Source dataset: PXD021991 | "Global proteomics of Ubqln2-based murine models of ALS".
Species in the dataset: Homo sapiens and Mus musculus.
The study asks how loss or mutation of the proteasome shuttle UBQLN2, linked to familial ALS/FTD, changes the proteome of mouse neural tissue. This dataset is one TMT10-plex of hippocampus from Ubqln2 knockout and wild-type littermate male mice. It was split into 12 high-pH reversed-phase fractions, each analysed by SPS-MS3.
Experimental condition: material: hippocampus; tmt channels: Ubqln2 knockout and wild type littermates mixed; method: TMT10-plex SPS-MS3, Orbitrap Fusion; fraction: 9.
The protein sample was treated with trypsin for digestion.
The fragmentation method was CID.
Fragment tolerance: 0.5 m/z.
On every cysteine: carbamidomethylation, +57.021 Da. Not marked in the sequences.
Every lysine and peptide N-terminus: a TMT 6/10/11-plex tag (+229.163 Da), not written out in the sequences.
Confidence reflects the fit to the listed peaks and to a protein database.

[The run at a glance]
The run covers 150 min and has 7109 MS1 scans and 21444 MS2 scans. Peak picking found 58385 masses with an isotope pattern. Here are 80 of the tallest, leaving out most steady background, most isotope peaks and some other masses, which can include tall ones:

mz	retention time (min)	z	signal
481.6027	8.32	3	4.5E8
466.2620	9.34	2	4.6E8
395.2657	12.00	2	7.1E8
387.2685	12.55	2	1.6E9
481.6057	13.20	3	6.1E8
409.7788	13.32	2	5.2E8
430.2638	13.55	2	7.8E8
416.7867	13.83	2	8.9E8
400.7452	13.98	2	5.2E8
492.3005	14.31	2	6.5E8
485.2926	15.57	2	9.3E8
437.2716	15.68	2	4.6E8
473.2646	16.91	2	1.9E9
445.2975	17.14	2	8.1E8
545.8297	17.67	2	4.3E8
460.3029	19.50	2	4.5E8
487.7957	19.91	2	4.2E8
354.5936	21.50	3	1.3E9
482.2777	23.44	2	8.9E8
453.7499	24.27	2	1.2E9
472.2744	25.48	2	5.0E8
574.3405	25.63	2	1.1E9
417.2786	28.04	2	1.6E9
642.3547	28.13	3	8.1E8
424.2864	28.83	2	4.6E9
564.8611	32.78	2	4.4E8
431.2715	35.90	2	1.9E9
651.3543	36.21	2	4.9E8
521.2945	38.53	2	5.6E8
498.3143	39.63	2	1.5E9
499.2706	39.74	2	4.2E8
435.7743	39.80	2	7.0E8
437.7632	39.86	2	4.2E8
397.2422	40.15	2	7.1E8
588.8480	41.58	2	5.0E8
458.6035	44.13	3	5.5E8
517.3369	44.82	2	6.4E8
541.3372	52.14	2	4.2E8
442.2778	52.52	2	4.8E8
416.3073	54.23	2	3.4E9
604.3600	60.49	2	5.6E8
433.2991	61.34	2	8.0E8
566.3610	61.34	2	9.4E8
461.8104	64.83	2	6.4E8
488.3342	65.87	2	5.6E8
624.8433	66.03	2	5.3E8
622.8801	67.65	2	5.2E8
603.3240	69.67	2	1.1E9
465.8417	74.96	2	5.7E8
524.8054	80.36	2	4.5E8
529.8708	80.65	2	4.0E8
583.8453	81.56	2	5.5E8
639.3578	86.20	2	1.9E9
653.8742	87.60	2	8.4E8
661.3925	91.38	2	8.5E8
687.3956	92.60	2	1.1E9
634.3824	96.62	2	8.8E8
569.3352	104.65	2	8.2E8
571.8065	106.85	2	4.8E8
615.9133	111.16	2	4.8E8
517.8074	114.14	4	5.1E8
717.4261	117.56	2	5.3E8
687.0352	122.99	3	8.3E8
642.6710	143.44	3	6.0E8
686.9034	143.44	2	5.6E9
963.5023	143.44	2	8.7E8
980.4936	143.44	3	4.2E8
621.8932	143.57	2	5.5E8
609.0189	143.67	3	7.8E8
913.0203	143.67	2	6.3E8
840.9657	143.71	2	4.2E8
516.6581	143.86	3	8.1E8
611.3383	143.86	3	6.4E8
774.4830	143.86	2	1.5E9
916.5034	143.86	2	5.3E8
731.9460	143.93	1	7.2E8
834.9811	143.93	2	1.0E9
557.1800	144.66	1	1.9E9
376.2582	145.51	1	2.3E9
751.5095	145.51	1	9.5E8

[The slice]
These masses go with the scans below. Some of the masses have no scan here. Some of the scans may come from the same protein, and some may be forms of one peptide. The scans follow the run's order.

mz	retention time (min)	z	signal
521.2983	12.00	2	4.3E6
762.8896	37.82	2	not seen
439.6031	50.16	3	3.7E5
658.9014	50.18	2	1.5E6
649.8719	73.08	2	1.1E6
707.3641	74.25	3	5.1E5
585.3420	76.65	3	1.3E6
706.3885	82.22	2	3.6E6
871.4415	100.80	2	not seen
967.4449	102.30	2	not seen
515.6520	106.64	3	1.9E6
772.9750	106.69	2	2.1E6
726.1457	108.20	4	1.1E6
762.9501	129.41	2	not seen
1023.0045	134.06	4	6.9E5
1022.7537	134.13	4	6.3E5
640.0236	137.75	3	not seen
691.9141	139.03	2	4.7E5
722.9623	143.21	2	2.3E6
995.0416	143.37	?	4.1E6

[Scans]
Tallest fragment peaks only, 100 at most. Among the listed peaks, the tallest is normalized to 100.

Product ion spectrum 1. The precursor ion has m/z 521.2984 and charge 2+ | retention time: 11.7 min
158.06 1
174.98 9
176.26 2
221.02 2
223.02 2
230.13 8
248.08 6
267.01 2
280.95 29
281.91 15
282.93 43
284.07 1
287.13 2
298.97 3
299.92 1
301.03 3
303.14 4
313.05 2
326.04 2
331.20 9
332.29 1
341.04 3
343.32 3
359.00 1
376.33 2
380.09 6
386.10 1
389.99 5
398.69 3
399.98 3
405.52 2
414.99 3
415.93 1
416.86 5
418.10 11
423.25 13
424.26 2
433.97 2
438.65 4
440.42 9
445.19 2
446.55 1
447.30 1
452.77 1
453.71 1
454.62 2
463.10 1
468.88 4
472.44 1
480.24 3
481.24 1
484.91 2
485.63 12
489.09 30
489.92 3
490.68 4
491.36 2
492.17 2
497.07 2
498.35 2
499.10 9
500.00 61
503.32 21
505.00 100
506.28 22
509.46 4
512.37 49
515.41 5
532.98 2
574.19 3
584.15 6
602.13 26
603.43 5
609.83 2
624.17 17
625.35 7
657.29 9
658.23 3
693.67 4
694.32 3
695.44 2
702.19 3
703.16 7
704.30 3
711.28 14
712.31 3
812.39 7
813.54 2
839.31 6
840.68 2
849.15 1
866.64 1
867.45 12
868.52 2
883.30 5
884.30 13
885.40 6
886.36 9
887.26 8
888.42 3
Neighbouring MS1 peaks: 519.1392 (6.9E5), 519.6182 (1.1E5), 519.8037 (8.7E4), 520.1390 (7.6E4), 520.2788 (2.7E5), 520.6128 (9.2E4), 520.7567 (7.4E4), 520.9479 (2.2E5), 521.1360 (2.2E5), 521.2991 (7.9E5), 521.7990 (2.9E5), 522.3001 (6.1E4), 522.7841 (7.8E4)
Suggested sequence: TSPSPPAR (90%)
Interpreted peaks: 512.37: precursor-H2O++, 602.13: b4, 624.17: y6, 711.28: y7, 867.45: b7, 418.10: b2, 331.20: b1, 174.98: y1, 625.35: y6 13C, 584.15: b4-H2O, 303.14: a1, 694.32: y7-NH3, 712.31: y7 13C, 497.07: b3-H2O, 326.04: y3-NH3, 868.52: b7 13C, 695.44: y7-NH3 13C

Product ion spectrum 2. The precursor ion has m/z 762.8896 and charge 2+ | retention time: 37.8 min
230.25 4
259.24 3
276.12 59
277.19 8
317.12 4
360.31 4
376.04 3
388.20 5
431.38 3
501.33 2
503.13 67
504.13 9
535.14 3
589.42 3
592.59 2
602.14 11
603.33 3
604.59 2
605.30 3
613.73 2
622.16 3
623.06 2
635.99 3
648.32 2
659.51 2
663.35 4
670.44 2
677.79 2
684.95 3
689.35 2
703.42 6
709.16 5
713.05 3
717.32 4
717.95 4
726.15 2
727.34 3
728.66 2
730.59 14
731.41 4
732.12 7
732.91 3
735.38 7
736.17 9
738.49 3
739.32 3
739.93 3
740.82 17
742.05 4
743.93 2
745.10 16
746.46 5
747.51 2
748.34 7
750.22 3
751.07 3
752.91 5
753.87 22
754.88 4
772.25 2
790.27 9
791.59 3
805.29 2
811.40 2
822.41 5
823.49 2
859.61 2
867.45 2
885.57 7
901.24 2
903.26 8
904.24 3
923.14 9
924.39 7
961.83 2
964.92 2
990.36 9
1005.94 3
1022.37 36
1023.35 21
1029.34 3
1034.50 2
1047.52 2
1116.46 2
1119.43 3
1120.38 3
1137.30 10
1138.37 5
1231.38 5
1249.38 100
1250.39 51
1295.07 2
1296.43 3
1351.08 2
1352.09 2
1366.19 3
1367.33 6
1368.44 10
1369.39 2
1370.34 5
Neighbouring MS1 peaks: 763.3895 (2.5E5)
Suggested sequence: SADVTSLSGSDTR (99%)
Interpreted peaks: 1249.38: b11, 503.13: b3, 276.12: y2, 1250.39: b11 13C, 1022.37: y10, 753.87: precursor-H2O++, 1023.35: y10 13C, 602.14: b4, 1137.30: y11, 504.13: b3 13C, 990.36: b8, 790.27: b6, 923.14: y9, 903.26: b7, 703.42: b5, 388.20: b2, 1138.37: y11 13C, 1231.38: b11-H2O, 317.12: b1, 622.16: y6, 1029.34: b9-H2O, 603.33: b4 13C, 535.14: y5, 904.24: b7 13C, 1119.43: y11-H2O, 1047.52: b9, 772.25: b6-H2O, 1116.46: b10-H2O, 805.29: y8-NH3

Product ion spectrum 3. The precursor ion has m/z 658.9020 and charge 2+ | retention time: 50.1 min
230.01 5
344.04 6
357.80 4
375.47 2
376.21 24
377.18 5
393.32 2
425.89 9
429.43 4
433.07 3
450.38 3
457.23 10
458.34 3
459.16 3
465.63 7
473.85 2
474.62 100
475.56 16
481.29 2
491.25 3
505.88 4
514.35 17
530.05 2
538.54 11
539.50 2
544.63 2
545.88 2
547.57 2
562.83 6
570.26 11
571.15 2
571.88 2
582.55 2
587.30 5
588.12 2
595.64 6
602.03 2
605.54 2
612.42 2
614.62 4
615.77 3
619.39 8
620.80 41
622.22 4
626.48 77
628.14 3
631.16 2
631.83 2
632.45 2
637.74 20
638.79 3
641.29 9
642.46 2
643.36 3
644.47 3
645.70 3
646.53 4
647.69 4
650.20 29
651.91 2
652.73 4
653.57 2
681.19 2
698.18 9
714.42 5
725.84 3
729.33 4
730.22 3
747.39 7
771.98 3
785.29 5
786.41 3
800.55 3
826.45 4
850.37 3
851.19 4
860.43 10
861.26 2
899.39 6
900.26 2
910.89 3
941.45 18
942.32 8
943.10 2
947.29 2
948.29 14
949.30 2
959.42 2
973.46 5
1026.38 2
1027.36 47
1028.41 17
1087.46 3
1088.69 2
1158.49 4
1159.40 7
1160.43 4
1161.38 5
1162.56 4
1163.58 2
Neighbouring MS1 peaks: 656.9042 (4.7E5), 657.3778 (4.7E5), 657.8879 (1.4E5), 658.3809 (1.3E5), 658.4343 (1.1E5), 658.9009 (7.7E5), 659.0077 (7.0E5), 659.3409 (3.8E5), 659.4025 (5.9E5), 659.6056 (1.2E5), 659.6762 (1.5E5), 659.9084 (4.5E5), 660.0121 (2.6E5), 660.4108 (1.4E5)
Suggested sequence: NIIQQDK (98%)
Interpreted peaks: 376.21: y1, 941.45: b6, 570.26: b3, 860.43: y5, 457.23: b2, 942.32: b6 13C, 619.39: y3, 747.39: y4, 377.18: y1 13C, 973.46: y6, 826.45: b5, 729.33: y4-H2O, 491.25: y2, 458.34: b2 13C, 571.15: b3 13C, 861.26: y5 13C

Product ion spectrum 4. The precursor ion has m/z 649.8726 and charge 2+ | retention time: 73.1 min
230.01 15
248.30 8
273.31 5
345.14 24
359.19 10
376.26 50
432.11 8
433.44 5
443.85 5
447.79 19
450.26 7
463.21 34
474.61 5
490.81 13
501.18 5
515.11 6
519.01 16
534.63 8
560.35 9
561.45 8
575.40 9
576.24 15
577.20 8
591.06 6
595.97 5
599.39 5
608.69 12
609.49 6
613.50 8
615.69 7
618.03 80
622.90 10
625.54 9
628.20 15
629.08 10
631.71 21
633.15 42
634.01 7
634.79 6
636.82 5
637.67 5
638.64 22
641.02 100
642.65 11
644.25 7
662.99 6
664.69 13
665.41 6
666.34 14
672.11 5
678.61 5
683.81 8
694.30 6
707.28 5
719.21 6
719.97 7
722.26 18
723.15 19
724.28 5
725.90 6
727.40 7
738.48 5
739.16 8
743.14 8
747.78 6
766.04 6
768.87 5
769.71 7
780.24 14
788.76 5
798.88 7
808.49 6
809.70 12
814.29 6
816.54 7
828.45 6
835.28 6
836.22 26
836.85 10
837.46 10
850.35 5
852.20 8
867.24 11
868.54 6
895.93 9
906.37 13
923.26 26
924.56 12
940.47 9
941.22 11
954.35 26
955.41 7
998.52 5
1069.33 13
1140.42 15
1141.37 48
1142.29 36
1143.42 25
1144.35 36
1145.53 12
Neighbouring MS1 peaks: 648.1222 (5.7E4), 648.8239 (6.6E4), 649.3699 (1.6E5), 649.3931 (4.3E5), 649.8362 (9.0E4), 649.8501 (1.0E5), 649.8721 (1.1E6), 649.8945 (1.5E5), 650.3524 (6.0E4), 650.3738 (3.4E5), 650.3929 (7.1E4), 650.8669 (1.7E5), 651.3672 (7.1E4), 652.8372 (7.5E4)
Suggested sequence: DSSFGLSK (99%)
Interpreted peaks: 641.02: precursor-H2O++, 376.26: y1, 633.15: y4, 463.21: y2, 836.22: b6, 923.26: b7, 954.35: y7, 345.14: b1, 723.15: b5, 519.01: b3, 576.24: y3, 666.34: b4, 780.24: y5, 867.24: y6, 432.11: b2, 955.41: y7 13C, 634.01: y4 13C, 724.28: b5 13C, 501.18: b3-H2O, 850.35: y6-NH3

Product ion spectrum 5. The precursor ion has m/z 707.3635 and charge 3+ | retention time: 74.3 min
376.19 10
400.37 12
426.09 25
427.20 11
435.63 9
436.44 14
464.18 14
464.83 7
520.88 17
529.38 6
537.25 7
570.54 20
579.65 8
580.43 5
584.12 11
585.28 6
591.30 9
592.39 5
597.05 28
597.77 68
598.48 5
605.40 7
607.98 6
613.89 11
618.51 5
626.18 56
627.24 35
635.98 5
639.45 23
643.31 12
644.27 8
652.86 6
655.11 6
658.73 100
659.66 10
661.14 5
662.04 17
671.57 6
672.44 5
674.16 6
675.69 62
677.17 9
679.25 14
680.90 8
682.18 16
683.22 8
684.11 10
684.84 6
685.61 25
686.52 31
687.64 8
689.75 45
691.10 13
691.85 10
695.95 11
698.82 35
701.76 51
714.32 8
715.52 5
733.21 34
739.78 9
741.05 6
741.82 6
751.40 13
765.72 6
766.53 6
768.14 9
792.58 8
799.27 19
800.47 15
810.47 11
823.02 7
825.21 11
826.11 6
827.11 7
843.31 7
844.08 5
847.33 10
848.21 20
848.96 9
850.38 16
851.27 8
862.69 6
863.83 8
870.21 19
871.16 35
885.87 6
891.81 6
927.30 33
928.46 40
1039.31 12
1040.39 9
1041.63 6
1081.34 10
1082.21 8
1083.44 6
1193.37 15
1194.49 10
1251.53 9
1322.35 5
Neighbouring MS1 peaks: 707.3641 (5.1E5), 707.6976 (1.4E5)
Suggested sequence: GEAAAGIAGPGPVEAGCPGPR (90%)
Interpreted peaks: 597.77: y12++, 626.18: y13++, 927.30: b9, 426.09: y4, 639.45: b13++, 799.27: b7, 870.21: b8, 1193.37: y12, 643.31: y6, 1039.31: y10, 825.21: y8-H2O, 1194.49: y12 13C, 1081.34: b11, 768.14: b16++, 1040.39: y10 13C, 1082.21: b11 13C, 714.32: y7, 843.31: y8, 826.11: y8-H2O 13C, 661.14: y14++

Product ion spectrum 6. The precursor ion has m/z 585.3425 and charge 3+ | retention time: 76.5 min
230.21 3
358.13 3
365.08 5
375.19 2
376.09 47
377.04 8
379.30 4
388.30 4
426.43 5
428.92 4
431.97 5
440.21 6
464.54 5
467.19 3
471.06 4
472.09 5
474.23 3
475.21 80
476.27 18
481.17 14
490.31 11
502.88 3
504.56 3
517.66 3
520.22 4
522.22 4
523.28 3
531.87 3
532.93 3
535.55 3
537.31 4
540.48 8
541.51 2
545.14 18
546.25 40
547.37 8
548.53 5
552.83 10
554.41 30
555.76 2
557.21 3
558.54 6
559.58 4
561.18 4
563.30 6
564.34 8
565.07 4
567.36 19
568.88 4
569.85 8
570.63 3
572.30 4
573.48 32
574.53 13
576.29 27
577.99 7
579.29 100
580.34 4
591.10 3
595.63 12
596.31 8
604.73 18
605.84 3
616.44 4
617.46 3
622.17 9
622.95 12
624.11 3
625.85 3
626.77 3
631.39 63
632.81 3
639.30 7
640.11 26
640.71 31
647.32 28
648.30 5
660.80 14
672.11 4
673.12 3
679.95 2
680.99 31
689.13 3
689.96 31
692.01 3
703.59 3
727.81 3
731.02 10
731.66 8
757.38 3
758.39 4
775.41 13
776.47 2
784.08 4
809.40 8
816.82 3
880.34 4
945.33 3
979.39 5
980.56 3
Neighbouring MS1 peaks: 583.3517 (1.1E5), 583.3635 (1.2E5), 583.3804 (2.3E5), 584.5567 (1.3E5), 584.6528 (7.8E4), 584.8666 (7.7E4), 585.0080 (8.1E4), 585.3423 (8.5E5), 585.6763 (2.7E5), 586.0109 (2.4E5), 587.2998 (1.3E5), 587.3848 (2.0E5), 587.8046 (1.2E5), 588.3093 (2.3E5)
Suggested sequence: TEYSVAVQTAVK (99%)
Interpreted peaks: 579.29: precursor-H2O+++, 475.21: y2, 631.39: b10-H2O++, 376.09: y1, 546.25: y3, 640.71: b10++, 689.96: b11++, 680.99: b11-H2O++, 554.41: b8++, 647.32: y4, 604.73: b9++, 545.14: b8-H2O++, 476.27: y2 13C, 481.17: b7-H2O++, 775.41: y5, 595.63: b9-H2O++, 490.31: b7++, 547.37: y3 13C, 809.40: b5, 377.04: y1 13C, 648.30: y4 13C, 979.39: b7, 880.34: b6, 980.56: b7 13C, 757.38: y5-H2O, 776.47: y5 13C

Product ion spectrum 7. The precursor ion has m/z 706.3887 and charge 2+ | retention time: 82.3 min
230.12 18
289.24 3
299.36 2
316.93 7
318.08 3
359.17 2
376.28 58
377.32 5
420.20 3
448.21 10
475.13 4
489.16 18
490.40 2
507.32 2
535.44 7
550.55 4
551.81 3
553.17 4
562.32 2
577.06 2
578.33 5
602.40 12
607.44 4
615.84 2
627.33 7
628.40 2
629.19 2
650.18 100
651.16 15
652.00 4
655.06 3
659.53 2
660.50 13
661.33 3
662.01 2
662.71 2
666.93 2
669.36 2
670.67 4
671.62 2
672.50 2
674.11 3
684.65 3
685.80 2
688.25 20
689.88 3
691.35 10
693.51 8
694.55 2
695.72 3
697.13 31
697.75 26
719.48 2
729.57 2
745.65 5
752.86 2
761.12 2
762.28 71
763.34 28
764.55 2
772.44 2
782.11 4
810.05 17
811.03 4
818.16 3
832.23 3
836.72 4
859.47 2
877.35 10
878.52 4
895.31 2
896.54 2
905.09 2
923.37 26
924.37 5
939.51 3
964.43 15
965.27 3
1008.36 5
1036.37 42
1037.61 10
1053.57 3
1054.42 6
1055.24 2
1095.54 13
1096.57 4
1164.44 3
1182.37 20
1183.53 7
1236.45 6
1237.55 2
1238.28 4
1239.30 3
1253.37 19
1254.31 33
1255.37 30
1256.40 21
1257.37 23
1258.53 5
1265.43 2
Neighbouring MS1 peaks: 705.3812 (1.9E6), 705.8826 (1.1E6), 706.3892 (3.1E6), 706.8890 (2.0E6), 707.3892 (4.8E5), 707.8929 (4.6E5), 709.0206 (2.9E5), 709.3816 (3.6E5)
Suggested sequence: SMSDCLIK (99%)
Interpreted peaks: 650.18: b4, 762.28: y4, 376.28: y1, 1036.37: b7, 697.13: precursor-H2O++, 763.34: y4 13C, 923.37: b6, 489.16: y2, 810.05: b5, 964.43: y6, 651.16: b4 13C, 1095.54: y7, 602.40: y3, 877.35: y5, 448.21: b2, 377.32: y1 13C, 924.37: b6 13C, 811.03: b5 13C, 878.52: y5 13C, 1096.57: y7 13C, 965.27: y6 13C, 420.20: a2, 289.24: a1, 859.47: y5-H2O, 359.17: y1-NH3

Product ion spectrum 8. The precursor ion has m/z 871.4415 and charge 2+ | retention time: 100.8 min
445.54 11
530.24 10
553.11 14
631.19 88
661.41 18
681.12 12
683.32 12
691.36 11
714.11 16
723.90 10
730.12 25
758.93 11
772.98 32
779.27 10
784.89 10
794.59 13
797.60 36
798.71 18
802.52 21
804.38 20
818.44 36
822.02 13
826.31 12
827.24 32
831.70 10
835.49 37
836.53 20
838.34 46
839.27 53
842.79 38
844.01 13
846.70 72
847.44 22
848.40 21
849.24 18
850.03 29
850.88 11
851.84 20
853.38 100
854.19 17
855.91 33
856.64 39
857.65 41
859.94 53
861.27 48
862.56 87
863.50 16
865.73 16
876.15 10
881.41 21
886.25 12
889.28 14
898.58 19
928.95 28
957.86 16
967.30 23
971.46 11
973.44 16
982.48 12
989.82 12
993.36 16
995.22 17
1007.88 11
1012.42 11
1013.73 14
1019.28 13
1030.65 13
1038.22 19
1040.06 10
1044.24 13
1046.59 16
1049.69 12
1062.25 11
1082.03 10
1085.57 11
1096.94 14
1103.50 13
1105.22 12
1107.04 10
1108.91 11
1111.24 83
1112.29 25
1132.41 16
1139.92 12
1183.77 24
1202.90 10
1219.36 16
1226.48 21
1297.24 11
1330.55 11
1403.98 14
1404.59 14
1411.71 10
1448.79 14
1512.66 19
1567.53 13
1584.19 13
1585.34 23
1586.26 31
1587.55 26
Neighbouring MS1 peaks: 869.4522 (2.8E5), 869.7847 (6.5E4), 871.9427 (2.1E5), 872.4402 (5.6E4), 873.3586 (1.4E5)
Suggested sequence: TNADVMSALSQGYR (99%)
Interpreted peaks: 631.19: b4, 862.56: precursor-H2O++, 1111.24: y10, 861.27: b6, 730.12: b5, 1112.29: y10 13C, 1226.48: y11, 881.41: y8, 1219.36: b10, 1132.41: b9, 1404.59: b12, 1567.53: b13, 1019.28: b8, 1012.42: y9, 1330.55: b11-NH3

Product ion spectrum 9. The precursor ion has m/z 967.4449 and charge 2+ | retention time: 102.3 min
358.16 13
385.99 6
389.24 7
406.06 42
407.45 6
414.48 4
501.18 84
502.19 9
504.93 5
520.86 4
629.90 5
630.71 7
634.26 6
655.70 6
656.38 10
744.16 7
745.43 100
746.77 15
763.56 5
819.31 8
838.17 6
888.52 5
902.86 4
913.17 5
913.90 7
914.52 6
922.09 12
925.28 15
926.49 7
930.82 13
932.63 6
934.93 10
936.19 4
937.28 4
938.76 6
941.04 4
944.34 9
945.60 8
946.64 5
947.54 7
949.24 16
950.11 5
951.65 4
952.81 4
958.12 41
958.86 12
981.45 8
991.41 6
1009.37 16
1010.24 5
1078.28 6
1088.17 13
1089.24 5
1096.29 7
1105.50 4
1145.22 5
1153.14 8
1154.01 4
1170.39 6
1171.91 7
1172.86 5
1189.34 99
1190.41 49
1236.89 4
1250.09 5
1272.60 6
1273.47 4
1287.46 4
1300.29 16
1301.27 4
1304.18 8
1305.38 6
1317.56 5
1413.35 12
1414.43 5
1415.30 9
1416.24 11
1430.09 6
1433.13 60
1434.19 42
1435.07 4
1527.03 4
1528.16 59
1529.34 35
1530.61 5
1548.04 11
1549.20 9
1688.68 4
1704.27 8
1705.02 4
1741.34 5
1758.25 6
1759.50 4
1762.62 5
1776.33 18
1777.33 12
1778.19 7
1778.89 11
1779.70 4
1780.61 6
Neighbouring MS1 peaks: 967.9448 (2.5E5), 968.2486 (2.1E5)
Suggested sequence: GVN[+0.9840]EDTYSGFLDCAR (98%)
Interpreted peaks: 745.43: b5, 1189.34: y10, 501.18: b3, 1433.13: y12, 1190.41: y10 13C, 1434.19: y12 13C, 406.06: y3, 958.12: precursor-H2O++, 1009.37: b7, 1300.29: b10, 925.28: y8, 1088.17: y9, 358.16: a2, 1413.35: b11, 502.19: b3 13C, 1415.30: y12-H2O, 1153.14: b9, 1304.18: y11, 1096.29: b8, 634.26: y5, 1078.28: b8-H2O, 1305.38: y11 13C, 991.41: b7-H2O, 385.99: b2, 838.17: y7, 1010.24: b7 13C, 1530.61: y13-H2O, 1089.24: y9 13C, 1414.43: b11 13C, 1154.01: b9 13C, 1688.68: b13, 1759.50: b14, 1301.27: b10 13C, 1287.46: y11-NH3

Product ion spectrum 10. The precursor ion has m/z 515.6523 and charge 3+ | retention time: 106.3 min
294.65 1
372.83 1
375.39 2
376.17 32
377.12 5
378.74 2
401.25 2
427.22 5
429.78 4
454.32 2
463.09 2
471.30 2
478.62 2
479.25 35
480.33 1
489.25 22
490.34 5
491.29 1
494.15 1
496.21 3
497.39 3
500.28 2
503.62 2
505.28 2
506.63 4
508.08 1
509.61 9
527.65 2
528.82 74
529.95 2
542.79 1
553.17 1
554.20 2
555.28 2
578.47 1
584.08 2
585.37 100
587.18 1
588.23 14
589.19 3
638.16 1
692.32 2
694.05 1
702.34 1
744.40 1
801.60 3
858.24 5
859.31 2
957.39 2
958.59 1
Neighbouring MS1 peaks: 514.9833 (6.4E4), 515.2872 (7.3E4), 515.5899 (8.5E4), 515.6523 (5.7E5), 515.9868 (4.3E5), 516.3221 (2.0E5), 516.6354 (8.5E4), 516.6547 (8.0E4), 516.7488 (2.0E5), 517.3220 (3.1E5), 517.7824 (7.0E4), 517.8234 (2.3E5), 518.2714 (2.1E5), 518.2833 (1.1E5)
Suggested sequence: NATDAVGVVLK (98%)
Interpreted peaks: 585.37: b10++, 528.82: b9++, 479.25: b8++, 376.17: y1, 489.25: y2, 588.23: y3, 509.61: precursor-H2O+++, 377.12: y1 13C, 858.24: b7, 490.34: y2 13C, 429.78: b7++, 589.19: y3 13C, 957.39: b8, 859.31: b7 13C

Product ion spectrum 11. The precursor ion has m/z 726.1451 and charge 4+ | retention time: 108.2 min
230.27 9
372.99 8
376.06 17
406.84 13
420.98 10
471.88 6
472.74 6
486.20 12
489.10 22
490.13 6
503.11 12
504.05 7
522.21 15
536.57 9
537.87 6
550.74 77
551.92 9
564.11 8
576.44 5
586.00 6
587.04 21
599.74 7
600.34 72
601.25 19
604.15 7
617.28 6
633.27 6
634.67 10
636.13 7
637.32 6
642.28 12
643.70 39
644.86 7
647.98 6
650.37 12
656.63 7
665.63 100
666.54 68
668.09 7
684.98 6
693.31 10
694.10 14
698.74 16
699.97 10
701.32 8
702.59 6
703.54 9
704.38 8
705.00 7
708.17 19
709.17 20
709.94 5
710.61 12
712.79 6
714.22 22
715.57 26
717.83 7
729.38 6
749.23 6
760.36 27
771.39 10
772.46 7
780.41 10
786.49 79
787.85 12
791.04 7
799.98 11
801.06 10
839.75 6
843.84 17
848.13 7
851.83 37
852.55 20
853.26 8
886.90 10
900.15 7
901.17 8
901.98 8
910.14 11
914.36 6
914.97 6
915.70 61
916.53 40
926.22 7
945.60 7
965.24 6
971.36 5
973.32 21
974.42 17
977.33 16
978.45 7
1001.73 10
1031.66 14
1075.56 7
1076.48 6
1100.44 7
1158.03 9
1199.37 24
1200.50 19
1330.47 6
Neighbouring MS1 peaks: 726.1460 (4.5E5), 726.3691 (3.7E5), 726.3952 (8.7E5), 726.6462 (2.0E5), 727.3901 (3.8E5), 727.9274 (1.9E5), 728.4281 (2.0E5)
Suggested sequence: KGPVMEVPCDKPFPEEQAR (98%)
Interpreted peaks: 665.63: y9++, 786.49: b10++, 550.74: b6++, 600.34: b7++, 643.70: b11+++, 851.83: y12++, 1199.37: b7, 714.22: y10-H2O++, 587.04: b1, 973.32: y8, 1200.50: b7 13C, 1031.66: y15++, 503.11: y4, 486.20: b5++, 1158.03: y18++, 901.17: y13++, 1100.44: b6, 1330.47: y9, 971.36: b5

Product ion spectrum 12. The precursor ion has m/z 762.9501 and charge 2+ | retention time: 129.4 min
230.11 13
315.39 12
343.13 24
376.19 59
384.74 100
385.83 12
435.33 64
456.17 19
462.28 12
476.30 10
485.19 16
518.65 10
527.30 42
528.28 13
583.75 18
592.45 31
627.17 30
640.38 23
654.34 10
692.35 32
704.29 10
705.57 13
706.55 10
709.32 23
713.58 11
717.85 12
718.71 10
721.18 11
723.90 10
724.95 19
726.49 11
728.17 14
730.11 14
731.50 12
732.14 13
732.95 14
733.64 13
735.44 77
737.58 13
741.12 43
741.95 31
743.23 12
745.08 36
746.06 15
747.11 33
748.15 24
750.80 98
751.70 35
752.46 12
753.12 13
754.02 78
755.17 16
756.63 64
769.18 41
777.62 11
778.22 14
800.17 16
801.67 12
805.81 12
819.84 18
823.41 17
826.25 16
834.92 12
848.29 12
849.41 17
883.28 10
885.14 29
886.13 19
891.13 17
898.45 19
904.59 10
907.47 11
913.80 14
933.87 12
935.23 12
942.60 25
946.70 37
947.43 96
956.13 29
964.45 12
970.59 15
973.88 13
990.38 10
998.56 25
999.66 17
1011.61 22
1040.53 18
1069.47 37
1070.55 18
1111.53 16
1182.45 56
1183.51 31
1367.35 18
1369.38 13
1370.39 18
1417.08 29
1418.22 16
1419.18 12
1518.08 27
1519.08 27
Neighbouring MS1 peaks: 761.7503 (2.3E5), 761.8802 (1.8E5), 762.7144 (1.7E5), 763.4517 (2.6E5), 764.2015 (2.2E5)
Suggested sequence: LLALEEAAAAPAR (99%)
Interpreted peaks: 754.02: precursor-H2O++, 1182.45: y12, 527.30: b3, 769.18: b5, 1069.47: y11, 1183.51: y12 13C, 627.17: y7, 885.14: y9, 343.13: b1 or y3, 640.38: b4, 456.17: b2, 886.13: y9 13C, 898.45: b6, 1040.53: b8, 1070.55: y11 13C, 1111.53: b9, 485.19: y5, 528.28: b3 13C

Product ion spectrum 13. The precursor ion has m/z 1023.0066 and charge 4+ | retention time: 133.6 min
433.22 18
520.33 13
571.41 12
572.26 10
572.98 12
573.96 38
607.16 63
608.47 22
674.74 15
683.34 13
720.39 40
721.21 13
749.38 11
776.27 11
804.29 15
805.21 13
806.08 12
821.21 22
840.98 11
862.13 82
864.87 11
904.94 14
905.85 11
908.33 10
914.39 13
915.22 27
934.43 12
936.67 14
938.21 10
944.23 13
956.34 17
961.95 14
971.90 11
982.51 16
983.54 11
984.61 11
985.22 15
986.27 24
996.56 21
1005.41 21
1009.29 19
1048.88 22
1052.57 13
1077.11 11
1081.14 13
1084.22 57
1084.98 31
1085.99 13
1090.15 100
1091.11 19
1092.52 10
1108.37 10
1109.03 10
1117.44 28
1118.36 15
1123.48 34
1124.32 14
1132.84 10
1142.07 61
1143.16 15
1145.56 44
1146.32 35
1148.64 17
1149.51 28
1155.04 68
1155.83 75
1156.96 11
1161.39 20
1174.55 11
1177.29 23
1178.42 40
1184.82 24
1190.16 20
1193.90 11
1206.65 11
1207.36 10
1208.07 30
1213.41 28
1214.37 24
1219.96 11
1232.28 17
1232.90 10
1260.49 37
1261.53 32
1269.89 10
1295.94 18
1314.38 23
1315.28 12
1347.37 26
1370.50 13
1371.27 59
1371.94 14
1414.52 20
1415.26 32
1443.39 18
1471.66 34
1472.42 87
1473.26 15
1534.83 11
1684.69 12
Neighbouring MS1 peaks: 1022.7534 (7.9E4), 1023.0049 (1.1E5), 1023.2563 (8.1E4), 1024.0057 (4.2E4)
Suggested sequence: STSENKEEDMLSGTEADAGCGLSDPNLTLSSGK picked at isotope +1 (95%)
Interpreted peaks: 1472.42: b24++, 862.13: b11++, 607.16: y4, 1142.07: b17++, 1371.27: b22++, 1084.22: b16++, 1145.56: y9, 720.39: y5, 1260.49: y10, 1261.53: y10 13C, 1314.38: b21++, 821.21: y6, 996.56: y18++, 1414.52: b23++, 433.22: y2, 804.29: y6-NH3, 721.21: y5 13C, 520.33: y3, 1684.69: b28++, 934.43: y7

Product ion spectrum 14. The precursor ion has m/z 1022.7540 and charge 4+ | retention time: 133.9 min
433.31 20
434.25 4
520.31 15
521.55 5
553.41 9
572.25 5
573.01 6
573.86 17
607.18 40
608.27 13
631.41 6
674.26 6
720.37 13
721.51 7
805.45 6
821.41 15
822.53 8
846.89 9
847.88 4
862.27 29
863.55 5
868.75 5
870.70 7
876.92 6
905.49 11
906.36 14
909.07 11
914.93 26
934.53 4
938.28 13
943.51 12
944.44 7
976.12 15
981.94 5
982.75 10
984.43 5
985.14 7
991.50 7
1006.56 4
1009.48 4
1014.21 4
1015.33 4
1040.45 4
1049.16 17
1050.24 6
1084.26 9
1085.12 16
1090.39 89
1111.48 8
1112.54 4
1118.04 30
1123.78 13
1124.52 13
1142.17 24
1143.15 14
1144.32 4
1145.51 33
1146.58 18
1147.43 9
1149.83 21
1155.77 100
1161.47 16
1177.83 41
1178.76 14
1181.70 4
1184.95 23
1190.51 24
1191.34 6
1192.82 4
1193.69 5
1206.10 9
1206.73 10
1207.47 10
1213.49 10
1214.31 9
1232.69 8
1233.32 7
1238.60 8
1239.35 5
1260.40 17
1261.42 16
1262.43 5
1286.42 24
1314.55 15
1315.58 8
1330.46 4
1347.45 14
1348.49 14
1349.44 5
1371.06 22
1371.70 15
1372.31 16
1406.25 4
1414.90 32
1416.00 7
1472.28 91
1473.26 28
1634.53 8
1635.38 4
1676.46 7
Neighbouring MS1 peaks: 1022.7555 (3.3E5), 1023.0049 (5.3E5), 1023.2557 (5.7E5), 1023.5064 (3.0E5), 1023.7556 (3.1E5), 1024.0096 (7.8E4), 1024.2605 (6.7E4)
Suggested sequence: STSENKEEDMLSGTEADAGCGLSDPNLTLSSGK (99%)
Interpreted peaks: 1472.28: b24++, 1177.83: b18++, 607.18: y4, 1145.51: y9, 1414.90: b23++, 1286.42: b20++, 1142.17: b17++, 1371.06: b22++, 433.31: y2, 1146.58: y9 13C, 1260.40: y10, 1049.16: b15++, 1261.42: y10 13C, 821.41: y6, 1314.55: b21++, 520.31: y3, 1348.49: y11 13C, 1347.45: y11, 608.27: y4 13C, 720.37: y5, 905.49: b12++, 1206.10: b19++, 1084.26: b16++, 553.41: b6++, 1111.48: y20++, 822.53: y6 13C, 721.51: y5 13C, 674.26: y11++, 805.45: b10++, 984.43: b14++, 434.25: y2 13C, 934.53: y7

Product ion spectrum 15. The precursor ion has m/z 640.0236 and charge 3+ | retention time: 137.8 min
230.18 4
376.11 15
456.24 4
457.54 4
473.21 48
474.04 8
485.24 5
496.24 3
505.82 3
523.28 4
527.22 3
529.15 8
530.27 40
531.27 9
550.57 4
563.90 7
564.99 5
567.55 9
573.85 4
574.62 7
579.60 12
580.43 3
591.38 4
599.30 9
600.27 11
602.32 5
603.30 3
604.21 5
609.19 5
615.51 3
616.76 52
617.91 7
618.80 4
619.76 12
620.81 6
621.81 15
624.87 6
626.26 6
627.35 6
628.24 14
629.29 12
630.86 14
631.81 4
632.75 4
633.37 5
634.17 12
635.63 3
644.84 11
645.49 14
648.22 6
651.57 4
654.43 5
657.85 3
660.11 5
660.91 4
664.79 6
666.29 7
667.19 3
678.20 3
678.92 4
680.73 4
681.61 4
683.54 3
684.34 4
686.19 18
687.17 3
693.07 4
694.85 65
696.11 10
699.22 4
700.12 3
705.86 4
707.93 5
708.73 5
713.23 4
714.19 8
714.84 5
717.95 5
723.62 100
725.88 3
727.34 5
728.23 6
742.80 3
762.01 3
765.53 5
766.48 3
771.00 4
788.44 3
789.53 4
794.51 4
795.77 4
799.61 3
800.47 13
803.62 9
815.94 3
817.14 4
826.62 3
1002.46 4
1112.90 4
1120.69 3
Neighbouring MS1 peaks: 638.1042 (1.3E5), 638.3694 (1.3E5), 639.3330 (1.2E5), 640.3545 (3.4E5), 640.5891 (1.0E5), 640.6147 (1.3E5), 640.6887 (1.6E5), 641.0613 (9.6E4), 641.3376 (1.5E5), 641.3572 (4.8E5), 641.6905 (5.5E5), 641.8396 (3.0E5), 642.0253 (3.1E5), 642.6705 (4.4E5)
Suggested sequence: ALALDCEMVGVGPK (99%)
Interpreted peaks: 723.62: b12++, 694.85: b11++, 616.76: b9++, 473.21: y2, 530.27: y3, 376.11: y1, 645.49: b10++, 800.47: y13-H2O++, 629.29: y4, 634.17: precursor-H2O+++, 567.55: b8++, 531.27: y3 13C, 474.04: y2 13C, 485.24: b3, 1002.46: b7, 456.24: y2-NH3

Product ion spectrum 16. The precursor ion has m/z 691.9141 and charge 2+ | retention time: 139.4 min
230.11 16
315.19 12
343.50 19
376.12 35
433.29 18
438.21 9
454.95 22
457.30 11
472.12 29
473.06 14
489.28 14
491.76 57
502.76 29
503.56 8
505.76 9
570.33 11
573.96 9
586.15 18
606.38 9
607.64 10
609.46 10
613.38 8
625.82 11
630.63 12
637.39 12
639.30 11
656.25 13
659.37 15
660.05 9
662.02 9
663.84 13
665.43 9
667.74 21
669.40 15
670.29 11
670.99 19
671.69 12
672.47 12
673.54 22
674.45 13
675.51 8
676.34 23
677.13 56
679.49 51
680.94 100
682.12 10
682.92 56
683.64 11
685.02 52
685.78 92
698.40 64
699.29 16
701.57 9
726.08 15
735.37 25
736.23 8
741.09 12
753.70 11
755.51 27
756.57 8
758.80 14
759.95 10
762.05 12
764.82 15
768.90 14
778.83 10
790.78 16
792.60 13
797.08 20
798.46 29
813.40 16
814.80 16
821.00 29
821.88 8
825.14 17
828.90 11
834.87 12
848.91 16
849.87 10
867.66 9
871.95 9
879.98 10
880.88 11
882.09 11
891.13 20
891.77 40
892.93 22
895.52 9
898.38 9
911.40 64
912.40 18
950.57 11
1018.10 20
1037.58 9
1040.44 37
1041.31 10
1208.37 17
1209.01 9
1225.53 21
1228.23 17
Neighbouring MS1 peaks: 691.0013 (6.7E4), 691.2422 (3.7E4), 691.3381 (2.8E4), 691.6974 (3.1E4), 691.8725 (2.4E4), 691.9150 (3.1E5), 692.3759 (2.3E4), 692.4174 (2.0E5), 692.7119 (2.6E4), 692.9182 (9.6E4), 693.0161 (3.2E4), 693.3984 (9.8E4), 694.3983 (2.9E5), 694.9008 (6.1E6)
Suggested sequence: INIDILPAER (98%)
Interpreted peaks: 698.40: y6, 911.40: b6, 682.92: precursor-H2O++, 685.02: b4, 1040.44: y9, 472.12: y4, 798.46: b5, 912.40: b6 13C, 813.40: y7, 699.29: y6 13C, 315.19: a1, 457.30: b2, 570.33: b3, 1041.31: y9 13C

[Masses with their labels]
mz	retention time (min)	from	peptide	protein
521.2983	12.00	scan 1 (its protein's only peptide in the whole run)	TSPSPPAR	Ccdc177 (rests on one peptide)
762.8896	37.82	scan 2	SADVTSLSGSDTR	Pik3c2a
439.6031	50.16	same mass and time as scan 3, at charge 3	NIIQQDK	Pik3c2a
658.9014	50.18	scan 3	NIIQQDK	Pik3c2a
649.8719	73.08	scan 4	DSSFGLSK	Pik3c2a
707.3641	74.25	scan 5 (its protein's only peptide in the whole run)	GEAAAGIAGPGPVEAGCPGPR	Xkr7 (rests on one peptide)
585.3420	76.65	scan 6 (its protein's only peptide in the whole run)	TEYSVAVQTAVK	Phyhip (rests on one peptide)
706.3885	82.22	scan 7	SMSDCLIK	Slc25a22
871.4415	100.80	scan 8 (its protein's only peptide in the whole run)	TNADVMSALSQGYR	Lyn (rests on one peptide)
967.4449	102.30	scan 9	GVN[+0.9840]EDTYSGFLDCAR	Slc25a22
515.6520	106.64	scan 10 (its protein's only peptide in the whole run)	NATDAVGVVLK	Dap3 (rests on one peptide)
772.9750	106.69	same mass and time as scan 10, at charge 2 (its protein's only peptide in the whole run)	NATDAVGVVLK	Dap3 (rests on one peptide)
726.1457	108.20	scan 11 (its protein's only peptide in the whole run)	KGPVMEVPCDKPFPEEQAR	Camkk1 (rests on one peptide)
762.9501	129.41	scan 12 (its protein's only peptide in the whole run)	LLALEEAAAAPAR	Rnf187 (rests on one peptide)
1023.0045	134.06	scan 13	STSENKEEDMLSGTEADAGCGLSDPNLTLSSGK picked at isotope +1	Lrrc47
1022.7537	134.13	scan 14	STSENKEEDMLSGTEADAGCGLSDPNLTLSSGK	Lrrc47
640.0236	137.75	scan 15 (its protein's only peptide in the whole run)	ALALDCEMVGVGPK	Rexo4 (rests on one peptide)
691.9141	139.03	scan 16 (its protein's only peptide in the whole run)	INIDILPAER	Nek4 (rests on one peptide)
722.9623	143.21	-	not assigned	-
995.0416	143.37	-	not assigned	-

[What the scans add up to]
- Scans 2, 3 and 4: 3 peptides of Phosphatidylinositol 4-phosphate 3-kinase C2 domain-containing subunit alpha (Pik3c2a, Q61194). These scans cover residues 615-627, 857-863 and 882-889 of its 1686 residues.
- Scans 7 and 9: 2 peptides of Mitochondrial glutamate carrier 1 (Slc25a22, Q9D6M3). These scans cover residues 48-55 and 259-273 of its 323 residues.